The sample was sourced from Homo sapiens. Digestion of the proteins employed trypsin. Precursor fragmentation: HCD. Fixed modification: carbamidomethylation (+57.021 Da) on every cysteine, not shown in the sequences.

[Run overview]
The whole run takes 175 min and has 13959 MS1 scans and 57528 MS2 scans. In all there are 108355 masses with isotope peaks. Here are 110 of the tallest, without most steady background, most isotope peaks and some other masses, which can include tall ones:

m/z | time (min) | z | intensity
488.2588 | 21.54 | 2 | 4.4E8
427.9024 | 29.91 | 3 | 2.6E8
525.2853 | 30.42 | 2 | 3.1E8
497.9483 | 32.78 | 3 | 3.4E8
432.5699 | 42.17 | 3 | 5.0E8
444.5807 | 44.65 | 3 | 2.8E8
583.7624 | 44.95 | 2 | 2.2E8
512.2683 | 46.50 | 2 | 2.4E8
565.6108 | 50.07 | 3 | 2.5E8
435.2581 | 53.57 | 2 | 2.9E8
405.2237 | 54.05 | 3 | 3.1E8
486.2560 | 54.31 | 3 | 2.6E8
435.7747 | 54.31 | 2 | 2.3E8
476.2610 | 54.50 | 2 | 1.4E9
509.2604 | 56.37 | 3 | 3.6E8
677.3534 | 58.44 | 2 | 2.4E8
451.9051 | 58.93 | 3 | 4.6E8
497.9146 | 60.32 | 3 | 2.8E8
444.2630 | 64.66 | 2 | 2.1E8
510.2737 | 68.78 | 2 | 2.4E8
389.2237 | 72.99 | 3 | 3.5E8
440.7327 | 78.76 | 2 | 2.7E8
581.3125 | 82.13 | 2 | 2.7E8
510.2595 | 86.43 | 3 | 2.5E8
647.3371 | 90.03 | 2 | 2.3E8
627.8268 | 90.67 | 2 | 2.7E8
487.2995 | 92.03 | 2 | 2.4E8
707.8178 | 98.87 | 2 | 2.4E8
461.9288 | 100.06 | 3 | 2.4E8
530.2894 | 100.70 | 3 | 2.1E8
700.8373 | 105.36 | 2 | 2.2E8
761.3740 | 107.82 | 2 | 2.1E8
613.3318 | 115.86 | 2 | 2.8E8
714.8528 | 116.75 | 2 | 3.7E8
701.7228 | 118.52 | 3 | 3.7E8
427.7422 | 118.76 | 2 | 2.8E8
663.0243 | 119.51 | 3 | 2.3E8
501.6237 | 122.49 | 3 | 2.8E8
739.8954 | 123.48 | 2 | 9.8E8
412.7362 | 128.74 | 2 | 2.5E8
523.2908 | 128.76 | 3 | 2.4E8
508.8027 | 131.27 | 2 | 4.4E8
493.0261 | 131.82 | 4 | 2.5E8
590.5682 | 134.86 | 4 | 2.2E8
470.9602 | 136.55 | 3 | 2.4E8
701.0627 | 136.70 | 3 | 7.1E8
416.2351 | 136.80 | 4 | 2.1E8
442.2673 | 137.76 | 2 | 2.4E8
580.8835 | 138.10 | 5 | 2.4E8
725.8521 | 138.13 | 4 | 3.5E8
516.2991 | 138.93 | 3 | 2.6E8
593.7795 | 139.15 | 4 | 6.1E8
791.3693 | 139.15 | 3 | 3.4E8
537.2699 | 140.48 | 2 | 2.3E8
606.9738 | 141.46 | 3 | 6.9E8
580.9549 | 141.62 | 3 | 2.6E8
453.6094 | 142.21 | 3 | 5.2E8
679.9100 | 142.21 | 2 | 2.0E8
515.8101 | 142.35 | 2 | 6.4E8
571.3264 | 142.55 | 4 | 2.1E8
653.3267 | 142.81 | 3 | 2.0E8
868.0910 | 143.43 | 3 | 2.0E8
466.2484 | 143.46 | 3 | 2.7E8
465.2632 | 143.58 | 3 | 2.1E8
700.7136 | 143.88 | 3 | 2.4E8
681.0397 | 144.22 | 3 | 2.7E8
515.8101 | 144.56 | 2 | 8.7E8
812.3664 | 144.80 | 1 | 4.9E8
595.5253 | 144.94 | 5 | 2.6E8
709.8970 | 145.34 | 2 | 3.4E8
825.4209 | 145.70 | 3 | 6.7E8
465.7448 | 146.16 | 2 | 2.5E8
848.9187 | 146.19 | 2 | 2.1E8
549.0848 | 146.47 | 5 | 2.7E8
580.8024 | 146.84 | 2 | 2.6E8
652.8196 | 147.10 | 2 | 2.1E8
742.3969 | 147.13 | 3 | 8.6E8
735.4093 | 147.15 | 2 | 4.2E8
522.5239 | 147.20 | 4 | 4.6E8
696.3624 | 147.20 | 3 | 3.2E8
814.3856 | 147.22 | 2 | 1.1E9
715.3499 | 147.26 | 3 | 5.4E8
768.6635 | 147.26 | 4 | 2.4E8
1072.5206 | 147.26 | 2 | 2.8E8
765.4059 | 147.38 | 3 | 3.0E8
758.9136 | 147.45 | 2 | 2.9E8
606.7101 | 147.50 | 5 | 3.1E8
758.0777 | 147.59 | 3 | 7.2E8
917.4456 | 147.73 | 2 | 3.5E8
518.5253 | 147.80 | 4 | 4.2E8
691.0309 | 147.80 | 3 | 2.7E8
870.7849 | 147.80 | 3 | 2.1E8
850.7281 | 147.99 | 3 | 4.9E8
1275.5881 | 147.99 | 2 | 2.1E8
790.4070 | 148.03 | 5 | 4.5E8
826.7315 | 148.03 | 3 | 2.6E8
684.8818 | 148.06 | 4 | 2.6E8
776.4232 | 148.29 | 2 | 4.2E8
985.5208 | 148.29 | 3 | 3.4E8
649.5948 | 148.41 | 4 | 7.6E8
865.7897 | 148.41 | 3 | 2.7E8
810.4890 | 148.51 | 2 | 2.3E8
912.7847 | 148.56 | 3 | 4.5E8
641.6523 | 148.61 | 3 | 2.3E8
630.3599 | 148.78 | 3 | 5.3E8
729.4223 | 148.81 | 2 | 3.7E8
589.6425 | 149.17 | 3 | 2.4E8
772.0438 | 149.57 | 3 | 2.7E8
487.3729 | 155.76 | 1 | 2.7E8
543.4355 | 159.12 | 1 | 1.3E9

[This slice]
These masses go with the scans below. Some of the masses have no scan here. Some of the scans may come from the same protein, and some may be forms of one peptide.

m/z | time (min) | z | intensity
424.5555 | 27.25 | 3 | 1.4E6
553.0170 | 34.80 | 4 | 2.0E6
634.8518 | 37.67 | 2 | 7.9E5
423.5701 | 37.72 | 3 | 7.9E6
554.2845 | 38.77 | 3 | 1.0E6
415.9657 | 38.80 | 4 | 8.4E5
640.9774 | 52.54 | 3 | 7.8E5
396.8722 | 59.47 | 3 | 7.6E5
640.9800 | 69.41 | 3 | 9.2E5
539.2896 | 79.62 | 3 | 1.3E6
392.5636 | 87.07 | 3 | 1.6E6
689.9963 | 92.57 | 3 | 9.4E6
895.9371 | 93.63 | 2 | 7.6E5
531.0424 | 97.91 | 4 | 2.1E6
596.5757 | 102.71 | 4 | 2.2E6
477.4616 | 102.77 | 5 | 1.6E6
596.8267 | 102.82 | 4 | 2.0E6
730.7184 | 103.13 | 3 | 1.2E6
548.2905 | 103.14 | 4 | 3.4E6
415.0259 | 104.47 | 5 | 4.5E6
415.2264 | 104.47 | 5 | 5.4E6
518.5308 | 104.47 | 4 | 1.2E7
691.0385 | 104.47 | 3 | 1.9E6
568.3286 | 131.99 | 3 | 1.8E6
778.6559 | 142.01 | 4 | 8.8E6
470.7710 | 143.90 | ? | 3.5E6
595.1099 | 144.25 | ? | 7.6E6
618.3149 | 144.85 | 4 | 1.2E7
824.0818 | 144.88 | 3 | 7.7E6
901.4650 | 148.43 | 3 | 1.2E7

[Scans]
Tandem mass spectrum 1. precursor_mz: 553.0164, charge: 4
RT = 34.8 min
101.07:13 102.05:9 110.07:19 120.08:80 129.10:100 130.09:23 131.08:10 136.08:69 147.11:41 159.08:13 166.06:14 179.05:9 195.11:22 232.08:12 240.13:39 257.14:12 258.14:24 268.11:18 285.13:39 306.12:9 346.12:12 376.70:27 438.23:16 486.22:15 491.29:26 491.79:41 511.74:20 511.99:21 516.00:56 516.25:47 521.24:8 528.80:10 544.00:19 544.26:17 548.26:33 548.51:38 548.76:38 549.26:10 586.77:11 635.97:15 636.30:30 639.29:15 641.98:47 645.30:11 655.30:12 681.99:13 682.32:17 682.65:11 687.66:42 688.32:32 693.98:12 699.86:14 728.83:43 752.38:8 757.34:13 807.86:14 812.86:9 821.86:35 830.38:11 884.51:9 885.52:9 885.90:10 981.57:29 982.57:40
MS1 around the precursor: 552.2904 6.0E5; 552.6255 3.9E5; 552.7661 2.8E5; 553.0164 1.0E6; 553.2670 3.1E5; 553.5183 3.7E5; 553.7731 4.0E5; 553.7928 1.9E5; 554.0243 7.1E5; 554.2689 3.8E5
Likeliest peptide: FHCVCRRPEVDGEKYQK via the M+1 peak
Estimated probability: 99%
Protein: Small ribosomal subunit protein bS1m (MRPS28, Q9Y2Q9)
Peak annotations: 147.11 y1, 438.23 y3, 752.38 y6, 376.70 y6++, 548.26 y9++, 641.98 y15+++, 687.66 y16+++, 516.00 y16++++, 285.13 b2, 728.83 b11++, 486.22 b11+++, 757.34 b12++, 821.86 b13++, 885.90 b14++, 645.30 b15+++, 129.10 y1-H2O, 130.09 y1-NH3, 258.14 y2-NH3, 812.86 b13-H2O++, 257.14 a2, 548.51 precursor-NH3++++, 101.07 Q immonium, 102.05 E immonium, 110.07 H immonium, 120.08 F immonium, 136.08 Y immonium, 516.25 y16++++ 13C, 548.76 precursor-NH3++++ 13C

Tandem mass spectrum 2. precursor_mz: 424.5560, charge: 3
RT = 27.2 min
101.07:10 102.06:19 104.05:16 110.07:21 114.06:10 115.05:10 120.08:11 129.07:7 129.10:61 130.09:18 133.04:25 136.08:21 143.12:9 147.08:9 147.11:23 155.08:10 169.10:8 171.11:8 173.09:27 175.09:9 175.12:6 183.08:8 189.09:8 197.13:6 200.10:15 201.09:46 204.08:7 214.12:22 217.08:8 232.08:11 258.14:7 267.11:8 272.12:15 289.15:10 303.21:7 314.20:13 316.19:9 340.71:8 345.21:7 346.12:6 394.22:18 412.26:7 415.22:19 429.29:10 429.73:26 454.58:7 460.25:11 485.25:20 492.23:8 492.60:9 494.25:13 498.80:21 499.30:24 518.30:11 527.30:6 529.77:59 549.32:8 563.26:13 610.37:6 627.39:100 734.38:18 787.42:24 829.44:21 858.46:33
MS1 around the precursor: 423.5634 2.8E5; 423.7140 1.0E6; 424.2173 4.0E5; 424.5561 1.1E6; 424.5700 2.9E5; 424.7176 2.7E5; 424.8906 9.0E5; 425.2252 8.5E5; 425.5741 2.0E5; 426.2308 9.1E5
Likeliest peptide: GGVAEACPNIRK
Estimated probability: 99%
Protein: Tubulin-specific chaperone E (TBCE, Q15813)
Peak annotations: 147.11 y1, 303.21 y2, 627.39 y5, 314.20 y5++, 787.42 y6, 394.22 y6++, 858.46 y7, 429.73 y7++, 494.25 y8++, 529.77 y9++, 115.05 b2, 214.12 b3, 129.10 y1-H2O, 130.09 y1-NH3, 610.37 y5-NH3, 485.25 y8-H2O++, 272.12 internal AEA, 102.06 E immonium, 133.04 C(cam) immonium

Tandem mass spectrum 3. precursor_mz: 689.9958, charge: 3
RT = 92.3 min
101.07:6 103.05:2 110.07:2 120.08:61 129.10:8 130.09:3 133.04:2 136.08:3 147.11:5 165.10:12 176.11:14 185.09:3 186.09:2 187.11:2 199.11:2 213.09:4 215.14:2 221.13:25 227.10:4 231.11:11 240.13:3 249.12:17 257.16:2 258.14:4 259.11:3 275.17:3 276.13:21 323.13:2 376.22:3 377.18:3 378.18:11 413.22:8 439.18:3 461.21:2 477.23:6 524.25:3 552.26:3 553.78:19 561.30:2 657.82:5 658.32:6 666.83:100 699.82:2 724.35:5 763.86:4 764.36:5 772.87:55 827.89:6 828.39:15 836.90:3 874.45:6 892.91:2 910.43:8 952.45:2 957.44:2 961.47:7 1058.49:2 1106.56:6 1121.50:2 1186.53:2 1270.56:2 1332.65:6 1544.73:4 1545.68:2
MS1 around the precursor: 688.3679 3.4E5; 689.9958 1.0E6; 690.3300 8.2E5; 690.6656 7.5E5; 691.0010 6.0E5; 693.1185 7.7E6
Likeliest peptide: FTFQPDPEPREYGQTQK
Estimated probability: 99%
Protein: 2-oxoisovalerate dehydrogenase subunit beta, mitochondrial (BCKDHB, P21953)
Peak annotations: 147.11 y1, 275.17 y2, 376.22 y3, 561.30 y5, 1106.56 y9, 553.78 y9++, 1332.65 y11, 666.83 y11++, 1544.73 y13, 772.87 y13++, 836.90 y14++, 910.43 y15++, 249.12 b2, 524.25 b4, 129.10 y1-H2O, 130.09 y1-NH3, 257.16 y2-H2O, 258.14 y2-NH3, 657.82 y11-H2O++, 658.32 y11-NH3++, 764.36 y13-NH3++, 827.89 y14-H2O++, 828.39 y14-NH3++, 231.11 b2-H2O, 378.18 b3-H2O, 221.13 a2, 185.09 internal PD-CO, 199.11 internal PE-CO, 213.09 internal PD, 227.10 internal PE, 276.13 internal FQ, 377.18 internal TFQ, 439.18 internal PDPE, 101.07 Q immonium, 120.08 F immonium, 136.08 Y immonium

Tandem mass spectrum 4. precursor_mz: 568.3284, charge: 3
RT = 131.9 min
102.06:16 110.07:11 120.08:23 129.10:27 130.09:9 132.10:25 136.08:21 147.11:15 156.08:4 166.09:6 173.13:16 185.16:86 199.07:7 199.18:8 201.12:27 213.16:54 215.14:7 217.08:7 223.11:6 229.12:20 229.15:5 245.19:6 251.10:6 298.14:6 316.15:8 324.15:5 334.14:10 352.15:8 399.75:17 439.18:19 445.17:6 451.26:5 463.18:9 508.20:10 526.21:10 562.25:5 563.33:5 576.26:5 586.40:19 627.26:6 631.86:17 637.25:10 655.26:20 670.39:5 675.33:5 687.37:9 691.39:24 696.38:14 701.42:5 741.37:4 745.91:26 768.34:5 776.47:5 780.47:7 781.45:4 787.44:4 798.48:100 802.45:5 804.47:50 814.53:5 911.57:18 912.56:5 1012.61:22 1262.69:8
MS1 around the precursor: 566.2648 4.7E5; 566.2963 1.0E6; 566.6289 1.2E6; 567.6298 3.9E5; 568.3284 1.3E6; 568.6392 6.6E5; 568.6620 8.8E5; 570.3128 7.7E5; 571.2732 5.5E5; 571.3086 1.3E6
Likeliest peptide: VLVESYTLPDGRIIK
Estimated probability: 99%
Protein: Actin-related protein 2 (ACTR2, P61160)
Peak annotations: 147.11 y1, 586.40 y5, 701.42 y6, 798.48 y7, 399.75 y7++, 911.57 y8, 1012.61 y9, 1262.69 y11, 631.86 y11++, 696.38 y12++, 745.91 y13++, 802.45 y14++, 213.16 b2, 129.10 y1-H2O, 130.09 y1-NH3, 780.47 y7-H2O, 781.45 y7-NH3, 687.37 y12-H2O++, 185.16 a2, 199.07 internal ES-H2O, 201.12 internal VE-CO, 215.14 internal TL, 217.08 internal ES, 223.11 internal SY-CO, 229.12 internal VE, 251.10 internal SY, 298.14 internal VES-H2O, 316.15 internal VES, 334.14 internal SYT-H2O, 352.15 internal SYT, 102.06 E immonium, 136.08 Y immonium

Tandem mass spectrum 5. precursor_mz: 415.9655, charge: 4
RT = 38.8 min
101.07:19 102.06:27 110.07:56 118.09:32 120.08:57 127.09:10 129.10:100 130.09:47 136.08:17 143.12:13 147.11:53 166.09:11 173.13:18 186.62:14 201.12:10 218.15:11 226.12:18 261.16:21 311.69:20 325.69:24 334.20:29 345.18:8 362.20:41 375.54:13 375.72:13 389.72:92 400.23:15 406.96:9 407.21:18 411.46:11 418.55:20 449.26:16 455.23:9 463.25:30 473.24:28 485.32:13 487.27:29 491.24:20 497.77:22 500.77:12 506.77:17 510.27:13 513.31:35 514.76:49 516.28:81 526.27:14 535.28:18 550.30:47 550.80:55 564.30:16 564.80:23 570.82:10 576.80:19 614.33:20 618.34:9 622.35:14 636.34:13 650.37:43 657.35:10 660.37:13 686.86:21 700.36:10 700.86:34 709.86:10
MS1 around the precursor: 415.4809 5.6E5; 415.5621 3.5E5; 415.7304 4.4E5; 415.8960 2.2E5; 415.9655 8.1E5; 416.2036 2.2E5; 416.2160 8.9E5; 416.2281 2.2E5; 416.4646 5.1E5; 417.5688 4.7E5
Likeliest peptide: SRGVLHQFSGTETNK
Estimated probability: 99%
Protein: Adenylate kinase 4, mitochondrial (AK4, P27144)
Peak annotations: 147.11 y1, 261.16 y2, 362.20 y3, 491.24 y4, 473.24 y13+++, 400.23 b4, 513.31 b5, 650.37 b6, 325.69 b6++, 389.72 b7++, 463.25 b8++, 506.77 b9++, 535.28 b10++, 129.10 y1-H2O, 130.09 y1-NH3, 345.18 y3-NH3, 497.77 b9-H2O++, 526.27 b10-H2O++, 576.80 b11-H2O++, 485.32 a5, 411.46 precursor-H2O++++, 101.07 Q immonium, 102.06 E immonium, 110.07 H immonium, 120.08 F immonium

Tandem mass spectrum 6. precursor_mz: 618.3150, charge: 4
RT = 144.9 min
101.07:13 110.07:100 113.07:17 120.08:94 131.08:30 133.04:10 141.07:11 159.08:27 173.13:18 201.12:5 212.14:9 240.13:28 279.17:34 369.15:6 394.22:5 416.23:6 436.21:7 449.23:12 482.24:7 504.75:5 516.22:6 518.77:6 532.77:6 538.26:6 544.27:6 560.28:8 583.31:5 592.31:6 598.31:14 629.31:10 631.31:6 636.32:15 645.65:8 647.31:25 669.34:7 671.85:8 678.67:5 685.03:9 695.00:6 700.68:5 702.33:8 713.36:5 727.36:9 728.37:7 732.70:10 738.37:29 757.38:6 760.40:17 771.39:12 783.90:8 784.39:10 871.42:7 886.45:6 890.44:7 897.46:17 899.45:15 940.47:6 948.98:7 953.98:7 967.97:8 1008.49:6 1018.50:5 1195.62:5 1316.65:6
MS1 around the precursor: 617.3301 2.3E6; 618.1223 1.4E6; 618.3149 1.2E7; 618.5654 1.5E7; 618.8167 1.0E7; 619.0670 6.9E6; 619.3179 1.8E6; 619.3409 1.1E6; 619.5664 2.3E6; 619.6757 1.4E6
Likeliest peptide: GTVCQRIAQNFGLQHLSSGHFL
Estimated probability: 99%
Protein: Adenylate kinase 4, mitochondrial (AK4, P27144)
Peak annotations: 279.17 y2, 416.23 y3, 560.28 y5, 647.31 y6, 760.40 y7, 897.46 y8, 449.23 y8++, 1195.62 y11, 598.31 y11++, 671.85 y12++, 685.03 y18+++, 738.37 y19+++, 771.39 y20+++, 159.08 b2, 702.33 b6, 886.45 b8, 629.31 y6-H2O, 1008.49 y9-NH3, 504.75 y9-NH3++, 783.90 y14-H2O++, 141.07 b2-H2O, 240.13 b3-H2O, 131.08 a2, 173.13 internal TV-CO, 201.12 internal TV, 369.15 internal SSGH, 544.27 internal VCQR, 101.07 Q immonium, 110.07 H immonium, 120.08 F immonium, 133.04 C(cam) immonium, 784.39 y14-H2O++ 13C

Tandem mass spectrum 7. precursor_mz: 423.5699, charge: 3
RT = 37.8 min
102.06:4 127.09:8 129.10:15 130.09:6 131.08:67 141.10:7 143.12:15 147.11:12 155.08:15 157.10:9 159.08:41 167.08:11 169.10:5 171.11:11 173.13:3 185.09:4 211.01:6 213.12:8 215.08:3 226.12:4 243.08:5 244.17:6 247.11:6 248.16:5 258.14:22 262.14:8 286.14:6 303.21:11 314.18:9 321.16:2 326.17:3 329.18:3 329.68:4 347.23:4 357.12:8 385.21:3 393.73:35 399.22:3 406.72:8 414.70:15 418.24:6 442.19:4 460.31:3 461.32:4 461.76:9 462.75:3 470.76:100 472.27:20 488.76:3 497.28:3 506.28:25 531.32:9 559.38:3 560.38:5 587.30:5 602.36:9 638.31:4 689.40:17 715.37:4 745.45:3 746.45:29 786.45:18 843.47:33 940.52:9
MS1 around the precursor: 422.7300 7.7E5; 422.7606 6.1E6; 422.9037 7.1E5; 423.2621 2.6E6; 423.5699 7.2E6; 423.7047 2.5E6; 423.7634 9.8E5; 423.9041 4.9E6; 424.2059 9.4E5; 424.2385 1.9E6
Likeliest peptide: SAVAPGPSALDRK
Estimated probability: 99%
Protein: FAST kinase domain-containing protein 4 (TBRG4, Q969Z0)
Peak annotations: 147.11 y1, 303.21 y2, 418.24 y3, 531.32 y4, 602.36 y5, 689.40 y6, 786.45 y7, 393.73 y7++, 843.47 y8, 940.52 y9, 470.76 y9++, 506.28 y10++, 159.08 b2, 258.14 b3, 329.18 b4, 129.10 y1-H2O, 130.09 y1-NH3, 385.21 y7-NH3++, 461.76 y9-H2O++, 497.28 y10-H2O++, 131.08 a2, 127.09 internal PG-CO, 141.10 internal AP-CO, 143.12 internal AV-CO, 155.08 internal PG, 157.10 internal PS-CO, 167.08 internal PS-H2O, 169.10 internal AP, 171.11 internal AV, 185.09 internal PS, 226.12 internal APG

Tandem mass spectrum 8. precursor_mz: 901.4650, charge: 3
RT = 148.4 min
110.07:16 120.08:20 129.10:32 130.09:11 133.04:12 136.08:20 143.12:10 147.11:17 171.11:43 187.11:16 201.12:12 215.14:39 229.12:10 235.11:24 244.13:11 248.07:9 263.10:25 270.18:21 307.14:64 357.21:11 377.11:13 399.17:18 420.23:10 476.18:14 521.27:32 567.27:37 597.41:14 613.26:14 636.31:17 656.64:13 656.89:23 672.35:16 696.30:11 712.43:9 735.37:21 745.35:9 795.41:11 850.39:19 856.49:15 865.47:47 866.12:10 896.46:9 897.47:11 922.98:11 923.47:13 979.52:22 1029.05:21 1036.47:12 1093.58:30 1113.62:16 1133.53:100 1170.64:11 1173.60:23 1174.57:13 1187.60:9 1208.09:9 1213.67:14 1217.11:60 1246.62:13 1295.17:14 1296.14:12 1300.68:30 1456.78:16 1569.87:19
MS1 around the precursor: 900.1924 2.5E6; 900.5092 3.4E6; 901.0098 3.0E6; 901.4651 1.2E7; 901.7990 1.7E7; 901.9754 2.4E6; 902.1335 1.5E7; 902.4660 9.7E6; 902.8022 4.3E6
Likeliest peptide: LGVSCEVIDLRTIIPWDVDTICK
Estimated probability: 99%
Protein: 2-oxoisovalerate dehydrogenase subunit beta, mitochondrial (BCKDHB, P21953)
Peak annotations: 147.11 y1, 307.14 y2, 420.23 y3, 521.27 y4, 636.31 y5, 735.37 y6, 850.39 y7, 1036.47 y8, 1133.53 y9, 567.27 y9++, 1246.62 y10, 865.47 y14++, 922.98 y15++, 979.52 y16++, 1029.05 y17++, 1093.58 y18++, 1173.60 y19++, 1217.11 y20++, 1295.17 y22++, 171.11 b2, 270.18 b3, 357.21 b4, 745.35 b7, 672.35 b12++, 1456.78 b13, 1569.87 b14, 129.10 y1-H2O, 130.09 y1-NH3, 1208.09 y20-H2O++, 143.12 a2, 187.11 internal VS, 201.12 internal EV-CO, 215.14 internal TI, 229.12 internal EV, 244.13 internal GVS, 248.07 internal SC, 377.11 internal SCE, 399.17 internal PWD, 476.18 internal VSCE, 613.26 internal PWDVD, 133.04 C(cam) immonium

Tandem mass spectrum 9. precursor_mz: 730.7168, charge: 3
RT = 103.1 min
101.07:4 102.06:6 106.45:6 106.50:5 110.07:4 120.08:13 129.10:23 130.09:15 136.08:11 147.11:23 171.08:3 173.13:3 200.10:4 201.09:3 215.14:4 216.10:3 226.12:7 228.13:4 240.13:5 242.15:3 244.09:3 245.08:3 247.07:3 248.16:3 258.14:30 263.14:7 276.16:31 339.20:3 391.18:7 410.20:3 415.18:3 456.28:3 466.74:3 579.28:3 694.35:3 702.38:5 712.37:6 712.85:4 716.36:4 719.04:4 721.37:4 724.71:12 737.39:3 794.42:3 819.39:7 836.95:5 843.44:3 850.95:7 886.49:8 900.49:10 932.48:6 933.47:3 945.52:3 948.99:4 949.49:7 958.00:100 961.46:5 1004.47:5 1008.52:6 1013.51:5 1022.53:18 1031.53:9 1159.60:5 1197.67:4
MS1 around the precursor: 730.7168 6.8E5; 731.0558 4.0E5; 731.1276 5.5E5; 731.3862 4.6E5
Likeliest peptide: QMRQGAFLVNTARGGLVDEK
Estimated probability: 90%
Protein: C-terminal-binding protein 1 (CTBP1, Q13363)
Peak annotations: 147.11 y1, 276.16 y2, 391.18 y3, 1159.60 y11, 819.39 b7, 410.20 b7++, 932.48 b8, 466.74 b8++, 1031.53 b9, 737.39 b13++, 794.42 b15++, 850.95 b16++, 900.49 b17++, 958.00 b18++, 1022.53 b19++, 129.10 y1-H2O, 130.09 y1-NH3, 258.14 y2-H2O, 948.99 b18-H2O++, 949.49 b18-NH3++, 1013.51 b19-H2O++, 101.07 a1, 724.71 precursor-H2O+++, 216.10 internal NT, 228.13 internal GGL, 245.08 internal DE, 102.06 E immonium, 120.08 F immonium

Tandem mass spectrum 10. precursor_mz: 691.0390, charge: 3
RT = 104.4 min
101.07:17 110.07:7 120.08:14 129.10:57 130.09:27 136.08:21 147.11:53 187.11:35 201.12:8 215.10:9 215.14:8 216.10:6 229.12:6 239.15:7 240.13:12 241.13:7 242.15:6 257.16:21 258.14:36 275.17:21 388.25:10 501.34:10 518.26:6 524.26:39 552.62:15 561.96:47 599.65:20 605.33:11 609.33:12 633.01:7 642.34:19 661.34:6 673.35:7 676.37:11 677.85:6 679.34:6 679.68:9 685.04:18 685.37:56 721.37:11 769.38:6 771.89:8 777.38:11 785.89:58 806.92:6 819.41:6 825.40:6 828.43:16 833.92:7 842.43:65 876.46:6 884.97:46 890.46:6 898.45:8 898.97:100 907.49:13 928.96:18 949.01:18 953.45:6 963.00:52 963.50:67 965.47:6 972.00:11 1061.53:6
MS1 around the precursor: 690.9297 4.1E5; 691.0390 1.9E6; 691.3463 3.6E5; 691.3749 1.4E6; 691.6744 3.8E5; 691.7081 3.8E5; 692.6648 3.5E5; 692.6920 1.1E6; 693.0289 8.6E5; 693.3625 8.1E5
Likeliest peptide: TRAGGFASALERHSELLQK
Estimated probability: 99%
Protein: Small ribosomal subunit protein bS1m (MRPS28, Q9Y2Q9)
Peak annotations: 147.11 y1, 275.17 y2, 388.25 y3, 501.34 y4, 907.49 y17++, 661.34 b7, 819.41 b9, 1061.53 b11, 609.33 b12++, 677.85 b13++, 721.37 b14++, 785.89 b15++, 842.43 b16++, 898.97 b17++, 963.00 b18++, 129.10 y1-H2O, 130.09 y1-NH3, 257.16 y2-H2O, 258.14 y2-NH3, 241.13 b2-NH3, 777.38 b15-NH3++, 833.92 b16-NH3++, 890.46 b17-NH3++, 685.04 precursor-H2O+++, 685.37 precursor-NH3+++, 242.15 internal LQ, 101.07 Q immonium, 110.07 H immonium, 120.08 F immonium, 963.50 b18++ 13C

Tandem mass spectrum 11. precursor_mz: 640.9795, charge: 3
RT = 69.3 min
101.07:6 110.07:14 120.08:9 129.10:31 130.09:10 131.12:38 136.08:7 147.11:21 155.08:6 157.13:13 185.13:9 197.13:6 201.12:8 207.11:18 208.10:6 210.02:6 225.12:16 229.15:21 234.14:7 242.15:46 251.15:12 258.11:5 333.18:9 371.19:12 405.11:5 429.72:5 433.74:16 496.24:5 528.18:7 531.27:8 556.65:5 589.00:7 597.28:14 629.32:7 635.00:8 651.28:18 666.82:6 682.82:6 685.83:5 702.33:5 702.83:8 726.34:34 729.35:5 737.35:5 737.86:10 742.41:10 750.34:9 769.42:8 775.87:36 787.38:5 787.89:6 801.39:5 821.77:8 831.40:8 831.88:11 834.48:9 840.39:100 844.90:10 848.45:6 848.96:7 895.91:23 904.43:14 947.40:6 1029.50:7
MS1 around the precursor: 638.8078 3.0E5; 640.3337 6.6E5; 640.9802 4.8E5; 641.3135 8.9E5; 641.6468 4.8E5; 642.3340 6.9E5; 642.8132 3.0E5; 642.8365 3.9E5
Likeliest peptide: LQEVSLRNCAVSCAGEK
Estimated probability: 99%
Protein: Tubulin-specific chaperone E (TBCE, Q15813)
Peak annotations: 147.11 y1, 333.18 y3, 651.28 y6, 750.34 y7, 682.82 y12++, 726.34 y13++, 775.87 y14++, 840.39 y15++, 904.43 y16++, 242.15 b2, 371.19 b3, 129.10 y1-H2O, 130.09 y1-NH3, 831.40 y15-H2O++, 831.88 y15-NH3++, 895.91 y16-NH3++, 225.12 b2-NH3, 201.12 internal SL, 258.11 internal QE, 101.07 Q immonium

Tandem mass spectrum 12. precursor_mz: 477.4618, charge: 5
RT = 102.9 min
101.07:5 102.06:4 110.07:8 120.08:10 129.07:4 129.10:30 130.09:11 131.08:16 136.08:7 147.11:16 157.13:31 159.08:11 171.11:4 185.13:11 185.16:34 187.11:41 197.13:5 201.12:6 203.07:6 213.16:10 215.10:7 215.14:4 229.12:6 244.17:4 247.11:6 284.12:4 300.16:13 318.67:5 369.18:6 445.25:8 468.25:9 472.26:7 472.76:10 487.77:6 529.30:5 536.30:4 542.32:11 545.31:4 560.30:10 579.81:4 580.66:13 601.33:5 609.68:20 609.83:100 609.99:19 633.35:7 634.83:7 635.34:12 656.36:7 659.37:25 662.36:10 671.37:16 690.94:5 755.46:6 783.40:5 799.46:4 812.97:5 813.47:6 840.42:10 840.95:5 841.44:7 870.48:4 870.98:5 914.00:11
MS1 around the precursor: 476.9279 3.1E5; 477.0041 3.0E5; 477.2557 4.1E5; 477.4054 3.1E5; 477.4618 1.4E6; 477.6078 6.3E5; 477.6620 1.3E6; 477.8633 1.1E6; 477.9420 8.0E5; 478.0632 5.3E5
Likeliest peptide: ALDVSASDDEIARLKKPDQAIK
Estimated probability: 99%
Protein: Acylamino-acid-releasing enzyme (APEH, P13798)
Peak annotations: 147.11 y1, 671.37 y6, 799.46 y7, 690.94 y12++, 755.46 y13++, 812.97 y14++, 542.32 y14+++, 870.48 y15++, 580.66 y15+++, 914.00 y16++, 633.35 y17+++, 662.36 y18+++, 185.13 b2, 300.16 b3, 129.10 y1-H2O, 130.09 y1-NH3, 468.25 b5-H2O, 157.13 a2, 101.07 Q immonium, 102.06 E immonium, 813.47 y14++ 13C, 870.98 y15++ 13C

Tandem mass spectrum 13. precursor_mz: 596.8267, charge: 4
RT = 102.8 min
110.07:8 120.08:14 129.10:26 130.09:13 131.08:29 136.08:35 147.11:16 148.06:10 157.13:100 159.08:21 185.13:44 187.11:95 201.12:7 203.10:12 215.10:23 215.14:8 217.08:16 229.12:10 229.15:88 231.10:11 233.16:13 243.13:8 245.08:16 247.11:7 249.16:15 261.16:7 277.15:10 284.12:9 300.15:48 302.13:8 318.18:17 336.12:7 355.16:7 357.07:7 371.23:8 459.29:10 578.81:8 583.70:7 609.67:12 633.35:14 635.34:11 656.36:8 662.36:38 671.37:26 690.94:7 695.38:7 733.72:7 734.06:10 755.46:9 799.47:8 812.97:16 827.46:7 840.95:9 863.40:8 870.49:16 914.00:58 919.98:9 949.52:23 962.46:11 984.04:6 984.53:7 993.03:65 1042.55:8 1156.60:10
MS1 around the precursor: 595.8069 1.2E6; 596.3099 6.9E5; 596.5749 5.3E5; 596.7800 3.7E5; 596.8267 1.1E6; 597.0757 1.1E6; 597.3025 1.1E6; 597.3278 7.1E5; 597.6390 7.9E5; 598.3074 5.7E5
Likeliest peptide: ALDVSASDDEIARLKKPDQAIK via the M+1 peak
Estimated probability: 99%
Protein: Acylamino-acid-releasing enzyme (APEH, P13798)
Peak annotations: 147.11 y1, 459.29 y4, 671.37 y6, 799.47 y7, 690.94 y12++, 755.46 y13++, 812.97 y14++, 870.49 y15++, 914.00 y16++, 609.67 y16+++, 949.52 y17++, 633.35 y17+++, 993.03 y18++, 662.36 y18+++, 695.38 y19+++, 733.72 y20+++, 185.13 b2, 300.15 b3, 129.10 y1-H2O, 130.09 y1-NH3, 984.53 y18-NH3++, 157.13 a2, 131.08 internal SA-CO, 159.08 internal SA, 187.11 internal VS, 215.10 internal DV, 215.14 internal EI-CO, 217.08 internal DE-CO, 243.13 internal EI, 245.08 internal DE, 284.12 internal DVS-H2O, 302.13 internal DVS, 734.06 y20+++ 13C

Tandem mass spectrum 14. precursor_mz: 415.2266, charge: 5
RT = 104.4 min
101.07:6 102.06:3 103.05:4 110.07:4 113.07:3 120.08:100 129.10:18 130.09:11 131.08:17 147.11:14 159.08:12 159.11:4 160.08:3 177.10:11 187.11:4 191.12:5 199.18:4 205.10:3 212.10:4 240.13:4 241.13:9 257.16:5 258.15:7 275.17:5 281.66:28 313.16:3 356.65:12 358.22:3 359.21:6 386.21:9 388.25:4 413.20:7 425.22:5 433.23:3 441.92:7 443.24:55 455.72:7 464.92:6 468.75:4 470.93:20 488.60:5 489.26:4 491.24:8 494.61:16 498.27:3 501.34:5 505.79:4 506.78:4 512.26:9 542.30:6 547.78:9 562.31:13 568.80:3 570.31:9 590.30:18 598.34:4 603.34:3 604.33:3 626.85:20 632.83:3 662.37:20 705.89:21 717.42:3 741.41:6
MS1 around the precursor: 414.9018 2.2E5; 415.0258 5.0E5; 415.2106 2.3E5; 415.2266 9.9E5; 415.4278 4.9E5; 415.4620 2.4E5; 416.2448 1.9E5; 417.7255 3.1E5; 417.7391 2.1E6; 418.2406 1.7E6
Likeliest peptide: TRAGGFASALERHSELLQK via the M+1 peak
Estimated probability: 99%
Protein: Small ribosomal subunit protein bS1m (MRPS28, Q9Y2Q9)
Peak annotations: 147.11 y1, 275.17 y2, 388.25 y3, 501.34 y4, 717.42 y6, 359.21 y6++, 505.79 y8++, 570.31 y9++, 626.85 y10++, 662.37 y11++, 441.92 y11+++, 705.89 y12++, 470.93 y12+++, 741.41 y13++, 494.61 y13+++, 386.21 b4, 443.24 b5, 590.30 b6, 129.10 y1-H2O, 130.09 y1-NH3, 257.16 y2-H2O, 258.15 y2-NH3, 241.13 b2-NH3, 425.22 b5-H2O, 358.22 a4, 562.31 a6, 131.08 internal AS-CO, 159.08 internal AS, 177.10 internal GF-CO, 205.10 internal GF, 101.07 Q immonium, 102.06 E immonium, 110.07 H immonium, 120.08 F immonium

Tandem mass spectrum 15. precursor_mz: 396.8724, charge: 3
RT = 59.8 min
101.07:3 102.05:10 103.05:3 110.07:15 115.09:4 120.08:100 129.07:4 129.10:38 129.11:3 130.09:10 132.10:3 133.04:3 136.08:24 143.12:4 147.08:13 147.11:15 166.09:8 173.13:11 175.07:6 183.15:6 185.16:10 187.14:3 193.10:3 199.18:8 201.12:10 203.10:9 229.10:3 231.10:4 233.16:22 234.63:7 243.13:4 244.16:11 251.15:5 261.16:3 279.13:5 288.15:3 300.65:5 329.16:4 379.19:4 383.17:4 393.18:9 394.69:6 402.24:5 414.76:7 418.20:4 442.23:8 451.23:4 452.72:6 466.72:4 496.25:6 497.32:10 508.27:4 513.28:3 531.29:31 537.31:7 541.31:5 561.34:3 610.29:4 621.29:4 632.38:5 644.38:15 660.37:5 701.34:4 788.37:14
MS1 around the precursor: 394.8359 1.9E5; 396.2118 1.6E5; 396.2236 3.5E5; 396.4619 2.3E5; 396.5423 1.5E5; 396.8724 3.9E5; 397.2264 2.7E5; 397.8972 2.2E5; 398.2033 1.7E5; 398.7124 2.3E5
Likeliest peptide: SSLLSCVSHAK
Estimated probability: 99%
Protein: GTP-binding protein 10 (GTPBP10, A4D1E9)
Peak annotations: 147.11 y1, 442.23 y4, 541.31 y5, 701.34 y6, 788.37 y7, 394.69 y7++, 451.23 y8++, 175.07 b2, 288.15 b3, 129.10 y1-H2O, 130.09 y1-NH3, 201.12 y2-NH3, 147.08 a2, 110.07 H immonium, 133.04 C(cam) immonium

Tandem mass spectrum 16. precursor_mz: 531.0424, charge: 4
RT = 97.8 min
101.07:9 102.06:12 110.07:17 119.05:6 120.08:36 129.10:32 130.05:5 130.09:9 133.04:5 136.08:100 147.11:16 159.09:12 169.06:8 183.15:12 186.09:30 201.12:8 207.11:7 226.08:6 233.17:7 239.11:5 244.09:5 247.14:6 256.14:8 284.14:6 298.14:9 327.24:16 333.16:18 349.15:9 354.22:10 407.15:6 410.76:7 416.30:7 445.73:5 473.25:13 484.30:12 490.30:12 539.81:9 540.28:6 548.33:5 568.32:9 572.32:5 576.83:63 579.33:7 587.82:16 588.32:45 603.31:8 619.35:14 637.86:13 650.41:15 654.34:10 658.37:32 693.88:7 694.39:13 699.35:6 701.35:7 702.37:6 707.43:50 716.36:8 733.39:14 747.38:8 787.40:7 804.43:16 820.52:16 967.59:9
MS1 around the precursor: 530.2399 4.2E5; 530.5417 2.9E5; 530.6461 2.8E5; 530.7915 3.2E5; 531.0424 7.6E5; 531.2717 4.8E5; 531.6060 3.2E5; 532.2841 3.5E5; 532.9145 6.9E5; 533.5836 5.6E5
Likeliest peptide: KVVYENAYGQFIGPHRIK via the M+2 peak
Estimated probability: 99%
Protein: Thioredoxin reductase 1, cytoplasmic (TXNRD1, Q16881)
Peak annotations: 147.11 y1, 416.30 y3, 650.41 y5, 707.43 y6, 354.22 y6++, 820.52 y7, 410.76 y7++, 967.59 y8, 484.30 y8++, 548.33 y9++, 576.83 y10++, 658.37 y11++, 693.88 y12++, 327.24 b3, 490.30 b4, 619.35 b5, 733.39 b6, 804.43 b7, 129.10 y1-H2O, 130.09 y1-NH3, 539.81 y9-NH3++, 568.32 y10-NH3++, 716.36 b6-NH3, 787.40 b7-NH3, 186.09 internal NA, 226.08 internal EN-H2O, 244.09 internal EN, 333.16 internal GQF, 349.15 internal NAY, 407.15 internal YEN, 101.07 Q immonium, 102.06 E immonium, 110.07 H immonium, 120.08 F immonium, 136.08 Y immonium

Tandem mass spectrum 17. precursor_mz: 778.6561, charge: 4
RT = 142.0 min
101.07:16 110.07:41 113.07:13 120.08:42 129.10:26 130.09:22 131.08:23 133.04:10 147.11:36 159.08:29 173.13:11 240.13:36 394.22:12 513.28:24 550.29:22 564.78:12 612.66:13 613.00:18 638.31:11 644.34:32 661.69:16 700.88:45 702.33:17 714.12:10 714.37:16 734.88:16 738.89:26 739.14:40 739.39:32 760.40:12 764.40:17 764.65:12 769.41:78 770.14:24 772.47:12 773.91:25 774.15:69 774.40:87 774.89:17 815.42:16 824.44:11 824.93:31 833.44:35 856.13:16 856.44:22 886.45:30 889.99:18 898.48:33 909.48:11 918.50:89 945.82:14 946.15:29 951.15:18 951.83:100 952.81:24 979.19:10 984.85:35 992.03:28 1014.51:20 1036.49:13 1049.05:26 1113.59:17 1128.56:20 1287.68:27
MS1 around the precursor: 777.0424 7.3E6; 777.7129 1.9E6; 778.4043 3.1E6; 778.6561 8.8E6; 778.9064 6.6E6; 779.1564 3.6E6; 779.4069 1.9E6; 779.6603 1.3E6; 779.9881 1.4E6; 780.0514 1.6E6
Likeliest peptide: GTVCQRIAQNFGLQHLSSGHFLRENIK via the M+1 peak
Estimated probability: 99%
Protein: Adenylate kinase 4, mitochondrial (AK4, P27144)
Peak annotations: 147.11 y1, 772.47 y6, 1287.68 y11, 644.34 y11++, 700.88 y12++, 769.41 y13++, 513.28 y13+++, 833.44 y14++, 889.99 y15++, 918.50 y16++, 612.66 y16+++, 992.03 y17++, 661.69 y17+++, 1049.05 y18++, 898.48 y23+++, 951.83 y24+++, 714.12 y24++++, 984.85 y25+++, 738.89 y25++++, 159.08 b2, 702.33 b6, 815.42 b7, 886.45 b8, 1014.51 b9, 1128.56 b10, 564.78 b10++, 638.31 b11++, 129.10 y1-H2O, 130.09 y1-NH3, 824.44 y14-H2O++, 824.93 y14-NH3++, 240.13 b3-H2O, 714.37 b13-H2O++, 131.08 a2, 774.15 precursor-NH3++++, 101.07 Q immonium, 110.07 H immonium, 120.08 F immonium, 133.04 C(cam) immonium, 613.00 y16+++ 13C, 739.14 y25++++ 13C, 739.39 y25++++ 13C2, 774.40 precursor-NH3++++ 13C

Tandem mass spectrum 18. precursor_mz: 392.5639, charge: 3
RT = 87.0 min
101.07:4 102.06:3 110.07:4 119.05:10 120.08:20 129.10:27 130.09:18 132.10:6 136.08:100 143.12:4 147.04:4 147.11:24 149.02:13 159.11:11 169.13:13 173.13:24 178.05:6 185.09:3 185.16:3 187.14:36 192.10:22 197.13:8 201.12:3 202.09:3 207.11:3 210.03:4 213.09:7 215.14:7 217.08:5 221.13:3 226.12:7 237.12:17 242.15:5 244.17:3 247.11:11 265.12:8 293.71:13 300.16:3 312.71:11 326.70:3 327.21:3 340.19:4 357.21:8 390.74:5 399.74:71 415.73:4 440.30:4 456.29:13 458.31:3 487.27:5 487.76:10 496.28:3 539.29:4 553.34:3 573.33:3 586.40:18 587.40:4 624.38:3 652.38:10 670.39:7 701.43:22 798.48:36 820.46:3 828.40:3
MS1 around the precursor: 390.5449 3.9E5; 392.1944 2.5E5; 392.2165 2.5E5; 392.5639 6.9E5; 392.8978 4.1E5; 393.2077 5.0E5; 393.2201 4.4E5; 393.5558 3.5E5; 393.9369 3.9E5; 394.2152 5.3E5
Relative to scan 4, this peptide measures about 527.29 Da lighter. Recurring here: scan 4's y1, y5, y6, y7 and y7++.
Likeliest peptide: YTLPDGRIIK
Estimated probability: 99%
Protein: Actin-related protein 2 (ACTR2, P61160)
Peak annotations: 147.11 y1, 187.14 y3++, 586.40 y5, 293.71 y5++, 701.43 y6, 798.48 y7, 399.74 y7++, 456.29 y8++, 265.12 b2, 129.10 y1-H2O, 130.09 y1-NH3, 390.74 y7-H2O++, 247.11 b2-H2O, 237.12 a2, 185.09 internal PD-CO, 197.13 internal TL-H2O, 213.09 internal PD, 215.14 internal TL, 327.21 internal GRI, 539.29 internal PDGRI, 652.38 internal PDGRII, 136.08 Y immonium

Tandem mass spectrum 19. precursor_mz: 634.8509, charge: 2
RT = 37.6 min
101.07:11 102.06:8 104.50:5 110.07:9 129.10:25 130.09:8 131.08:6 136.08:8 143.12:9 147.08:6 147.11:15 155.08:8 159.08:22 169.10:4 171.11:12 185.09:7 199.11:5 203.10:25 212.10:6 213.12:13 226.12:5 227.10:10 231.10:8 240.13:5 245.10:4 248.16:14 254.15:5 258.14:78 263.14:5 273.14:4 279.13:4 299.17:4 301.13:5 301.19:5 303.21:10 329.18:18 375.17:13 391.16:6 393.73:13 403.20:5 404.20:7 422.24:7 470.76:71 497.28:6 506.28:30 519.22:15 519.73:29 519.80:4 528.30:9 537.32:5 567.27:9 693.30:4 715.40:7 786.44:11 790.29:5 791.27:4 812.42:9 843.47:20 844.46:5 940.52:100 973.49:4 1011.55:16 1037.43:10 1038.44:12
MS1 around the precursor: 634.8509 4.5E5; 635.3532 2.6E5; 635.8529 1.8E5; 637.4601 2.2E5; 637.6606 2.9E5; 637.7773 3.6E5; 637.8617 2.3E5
The same neutral mass as scan 7, at another charge and at about the same time. Shared peaks include that scan's y1, y2, y7, y7++, y8, y9, y9++ and y10++.
Likeliest peptide: SAVAPGPSALDRK
Estimated probability: 99%
Protein: FAST kinase domain-containing protein 4 (TBRG4, Q969Z0)
Peak annotations: 147.11 y1, 303.21 y2, 786.44 y7, 393.73 y7++, 843.47 y8, 422.24 y8++, 940.52 y9, 470.76 y9++, 1011.55 y10, 506.28 y10++, 159.08 b2, 258.14 b3, 329.18 b4, 129.10 y1-H2O, 130.09 y1-NH3, 497.28 y10-H2O++, 240.13 b3-H2O, 131.08 a2, 301.19 a4, 143.12 internal AV-CO, 155.08 internal PG, 169.10 internal AP, 171.11 internal AV, 185.09 internal PS, 226.12 internal APG

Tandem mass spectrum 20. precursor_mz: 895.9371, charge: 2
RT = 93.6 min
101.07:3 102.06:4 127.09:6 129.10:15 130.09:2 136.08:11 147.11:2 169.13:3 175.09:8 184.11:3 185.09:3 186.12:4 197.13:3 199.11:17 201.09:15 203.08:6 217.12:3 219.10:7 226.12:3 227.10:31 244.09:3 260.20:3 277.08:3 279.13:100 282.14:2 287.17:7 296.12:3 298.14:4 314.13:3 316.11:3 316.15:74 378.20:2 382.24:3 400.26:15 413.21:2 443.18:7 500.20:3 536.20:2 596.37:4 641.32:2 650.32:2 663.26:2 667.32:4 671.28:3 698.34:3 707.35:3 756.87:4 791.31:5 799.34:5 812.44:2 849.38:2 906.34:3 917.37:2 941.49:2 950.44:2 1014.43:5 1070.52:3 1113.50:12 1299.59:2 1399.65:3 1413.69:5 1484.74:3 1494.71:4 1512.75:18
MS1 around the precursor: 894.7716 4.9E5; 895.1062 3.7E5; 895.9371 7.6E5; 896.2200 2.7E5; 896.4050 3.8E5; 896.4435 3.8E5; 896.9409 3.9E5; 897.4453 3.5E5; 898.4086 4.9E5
Likeliest peptide: TGKIPVTDEEQTNVPY
Estimated probability: 90%
Protein: Thioredoxin reductase 1, cytoplasmic (TXNRD1, Q16881)
Peak annotations: 279.13 y2, 378.20 y3, 287.17 b3, 400.26 b4, 596.37 b6, 812.44 b8, 941.49 b9, 1070.52 b10, 650.32 b12++, 1413.69 b13, 707.35 b13++, 1512.75 b14, 756.87 b14++, 382.24 b4-H2O, 641.32 b12-H2O++, 698.34 b13-H2O++, 1494.71 b14-H2O, 298.14 internal VTD-H2O, 316.15 internal VTD, 413.21 internal PVTD, 101.07 Q immonium, 102.06 E immonium, 136.08 Y immonium

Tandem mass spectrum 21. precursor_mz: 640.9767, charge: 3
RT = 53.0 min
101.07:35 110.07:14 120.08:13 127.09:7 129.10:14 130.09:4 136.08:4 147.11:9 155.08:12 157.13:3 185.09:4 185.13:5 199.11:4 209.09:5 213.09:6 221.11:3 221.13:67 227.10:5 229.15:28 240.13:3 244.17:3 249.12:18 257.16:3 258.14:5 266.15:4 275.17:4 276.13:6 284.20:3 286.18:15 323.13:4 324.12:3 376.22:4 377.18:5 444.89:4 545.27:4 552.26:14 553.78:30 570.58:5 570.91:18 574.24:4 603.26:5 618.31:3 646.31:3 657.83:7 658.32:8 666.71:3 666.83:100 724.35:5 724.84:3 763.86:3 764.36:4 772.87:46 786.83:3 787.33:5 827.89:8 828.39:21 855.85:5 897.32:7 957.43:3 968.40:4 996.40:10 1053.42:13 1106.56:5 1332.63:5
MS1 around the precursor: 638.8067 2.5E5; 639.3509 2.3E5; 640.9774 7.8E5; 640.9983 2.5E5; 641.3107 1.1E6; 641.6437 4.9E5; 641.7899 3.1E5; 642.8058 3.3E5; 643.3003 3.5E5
Relative to scan 3, the neutral mass is about 147.06 Da lighter. The peaks in common include scan 3's y1, y2, y3, y9, y9++, y11++ and y13++. Shifted by that mass: scan 3's b4 to 377.18 (b3 here).
Likeliest peptide: TFQPDPEPREYGQTQK
Estimated probability: 90%
Protein: 2-oxoisovalerate dehydrogenase subunit beta, mitochondrial (BCKDHB, P21953)
Peak annotations: 147.11 y1, 275.17 y2, 376.22 y3, 1106.56 y9, 553.78 y9++, 618.31 y10++, 666.83 y11++, 772.87 y13++, 249.12 b2, 377.18 b3, 129.10 y1-H2O, 130.09 y1-NH3, 257.16 y2-H2O, 258.14 y2-NH3, 545.27 y9-NH3++, 657.83 y11-H2O++, 658.32 y11-NH3++, 763.86 y13-H2O++, 764.36 y13-NH3++, 827.89 y14-H2O++, 828.39 y14-NH3++, 221.13 a2, 185.09 internal PD-CO, 199.11 internal PE-CO, 209.09 internal PE-H2O, 213.09 internal PD, 227.10 internal PE, 276.13 internal FQ, 101.07 Q immonium, 120.08 F immonium, 136.08 Y immonium

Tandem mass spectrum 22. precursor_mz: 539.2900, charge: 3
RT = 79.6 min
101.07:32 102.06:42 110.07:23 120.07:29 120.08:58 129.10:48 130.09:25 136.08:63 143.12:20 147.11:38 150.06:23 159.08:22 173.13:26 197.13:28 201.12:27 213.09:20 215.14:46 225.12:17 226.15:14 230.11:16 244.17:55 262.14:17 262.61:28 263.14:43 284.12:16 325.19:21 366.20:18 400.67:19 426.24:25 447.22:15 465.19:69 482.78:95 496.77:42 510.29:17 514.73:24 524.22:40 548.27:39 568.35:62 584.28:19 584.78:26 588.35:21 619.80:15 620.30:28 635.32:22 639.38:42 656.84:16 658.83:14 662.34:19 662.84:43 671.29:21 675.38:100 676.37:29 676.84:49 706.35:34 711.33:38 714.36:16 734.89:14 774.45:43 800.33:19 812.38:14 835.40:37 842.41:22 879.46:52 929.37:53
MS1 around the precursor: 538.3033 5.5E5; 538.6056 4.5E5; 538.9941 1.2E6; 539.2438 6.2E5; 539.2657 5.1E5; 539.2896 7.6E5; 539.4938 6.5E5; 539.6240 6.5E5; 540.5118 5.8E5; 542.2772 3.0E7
Likeliest peptide: LSFHQTQVSQRLAT
Estimated probability: 99%
Protein: FAST kinase domain-containing protein 4 (TBRG4, Q969Z0)
Peak annotations: 120.07 y1, 588.35 y5, 675.38 y6, 774.45 y7, 201.12 b2, 714.36 b6, 842.41 b7, 656.84 b11++, 102.06 y1-H2O, 173.13 a2, 101.07 Q immonium, 110.07 H immonium, 120.08 F immonium

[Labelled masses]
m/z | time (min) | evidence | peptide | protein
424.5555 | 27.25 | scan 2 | GGVAEACPNIRK | TBCE
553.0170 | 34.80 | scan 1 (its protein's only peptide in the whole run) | FHCVCRRPEVDGEKYQK via the M+1 peak | MRPS28 (rests on one peptide)
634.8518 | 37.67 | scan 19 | SAVAPGPSALDRK | TBRG4
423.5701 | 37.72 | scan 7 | SAVAPGPSALDRK | TBRG4
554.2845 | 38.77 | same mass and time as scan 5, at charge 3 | SRGVLHQFSGTETNK | AK4
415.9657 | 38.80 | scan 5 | SRGVLHQFSGTETNK | AK4
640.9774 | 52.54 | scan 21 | TFQPDPEPREYGQTQK | BCKDHB
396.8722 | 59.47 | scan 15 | SSLLSCVSHAK | GTPBP10
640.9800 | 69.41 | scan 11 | LQEVSLRNCAVSCAGEK | TBCE
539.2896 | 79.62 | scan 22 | LSFHQTQVSQRLAT | TBRG4
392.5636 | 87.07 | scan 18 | YTLPDGRIIK | ACTR2
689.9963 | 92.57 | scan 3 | FTFQPDPEPREYGQTQK | BCKDHB
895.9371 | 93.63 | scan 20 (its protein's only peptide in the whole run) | TGKIPVTDEEQTNVPY | TXNRD1 (rests on one peptide)
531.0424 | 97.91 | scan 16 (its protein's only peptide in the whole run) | KVVYENAYGQFIGPHRIK via the M+2 peak | TXNRD1 (rests on one peptide)
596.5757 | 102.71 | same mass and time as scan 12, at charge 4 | ALDVSASDDEIARLKKPDQAIK | APEH
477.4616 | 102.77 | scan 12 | ALDVSASDDEIARLKKPDQAIK | APEH
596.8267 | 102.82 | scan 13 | ALDVSASDDEIARLKKPDQAIK via the M+1 peak | APEH
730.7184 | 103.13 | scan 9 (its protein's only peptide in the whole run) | QMRQGAFLVNTARGGLVDEK | CTBP1 (rests on one peptide)
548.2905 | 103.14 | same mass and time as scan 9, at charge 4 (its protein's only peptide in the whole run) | QMRQGAFLVNTARGGLVDEK | CTBP1 (rests on one peptide)
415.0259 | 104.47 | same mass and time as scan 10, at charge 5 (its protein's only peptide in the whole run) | TRAGGFASALERHSELLQK | MRPS28 (rests on one peptide)
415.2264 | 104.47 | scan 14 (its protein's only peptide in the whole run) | TRAGGFASALERHSELLQK via the M+1 peak | MRPS28 (rests on one peptide)
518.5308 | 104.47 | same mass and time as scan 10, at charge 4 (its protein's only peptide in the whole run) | TRAGGFASALERHSELLQK | MRPS28 (rests on one peptide)
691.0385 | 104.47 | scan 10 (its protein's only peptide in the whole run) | TRAGGFASALERHSELLQK | MRPS28 (rests on one peptide)
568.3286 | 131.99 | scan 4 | VLVESYTLPDGRIIK | ACTR2
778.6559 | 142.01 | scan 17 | GTVCQRIAQNFGLQHLSSGHFLRENIK via the M+1 peak | AK4
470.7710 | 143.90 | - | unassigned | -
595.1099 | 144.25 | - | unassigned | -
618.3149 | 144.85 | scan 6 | GTVCQRIAQNFGLQHLSSGHFL | AK4
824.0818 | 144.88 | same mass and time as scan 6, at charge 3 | GTVCQRIAQNFGLQHLSSGHFL | AK4
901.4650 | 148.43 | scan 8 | LGVSCEVIDLRTIIPWDVDTICK | BCKDHB

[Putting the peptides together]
- Scans 1, 10 and 14: 2 peptides of Small ribosomal subunit protein bS1m (MRPS28, Q9Y2Q9). These scans cover residues 47-65 and 120-136 of its 187 residues.
- Scans 2 and 11: 2 peptides of Tubulin-specific chaperone E (TBCE, Q15813). These scans cover residues 129-157 of its 527 residues.
- Scans 3, 8 and 21: 3 peptides of 2-oxoisovalerate dehydrogenase subunit beta, mitochondrial (BCKDHB, P21953). These scans cover residues 54-70 and 295-317 of its 392 residues.
- Scans 4 and 18: 2 peptides of Actin-related protein 2 (ACTR2, P61160). These scans cover residues 239-253 of its 394 residues.
- Scans 5, 6 and 17: 3 peptides of Adenylate kinase 4, mitochondrial (AK4, P27144). These scans cover residues 19-45 and 187-201 of its 223 residues.
- Scans 7, 19 and 22: 2 peptides of FAST kinase domain-containing protein 4 (TBRG4, Q969Z0). These scans cover residues 305-318 and 476-488 of its 631 residues.
- Scans 16 and 20: 2 peptides of Thioredoxin reductase 1, cytoplasmic (TXNRD1, Q16881). These scans cover residues 274-291 and 463-478 of its 649 residues.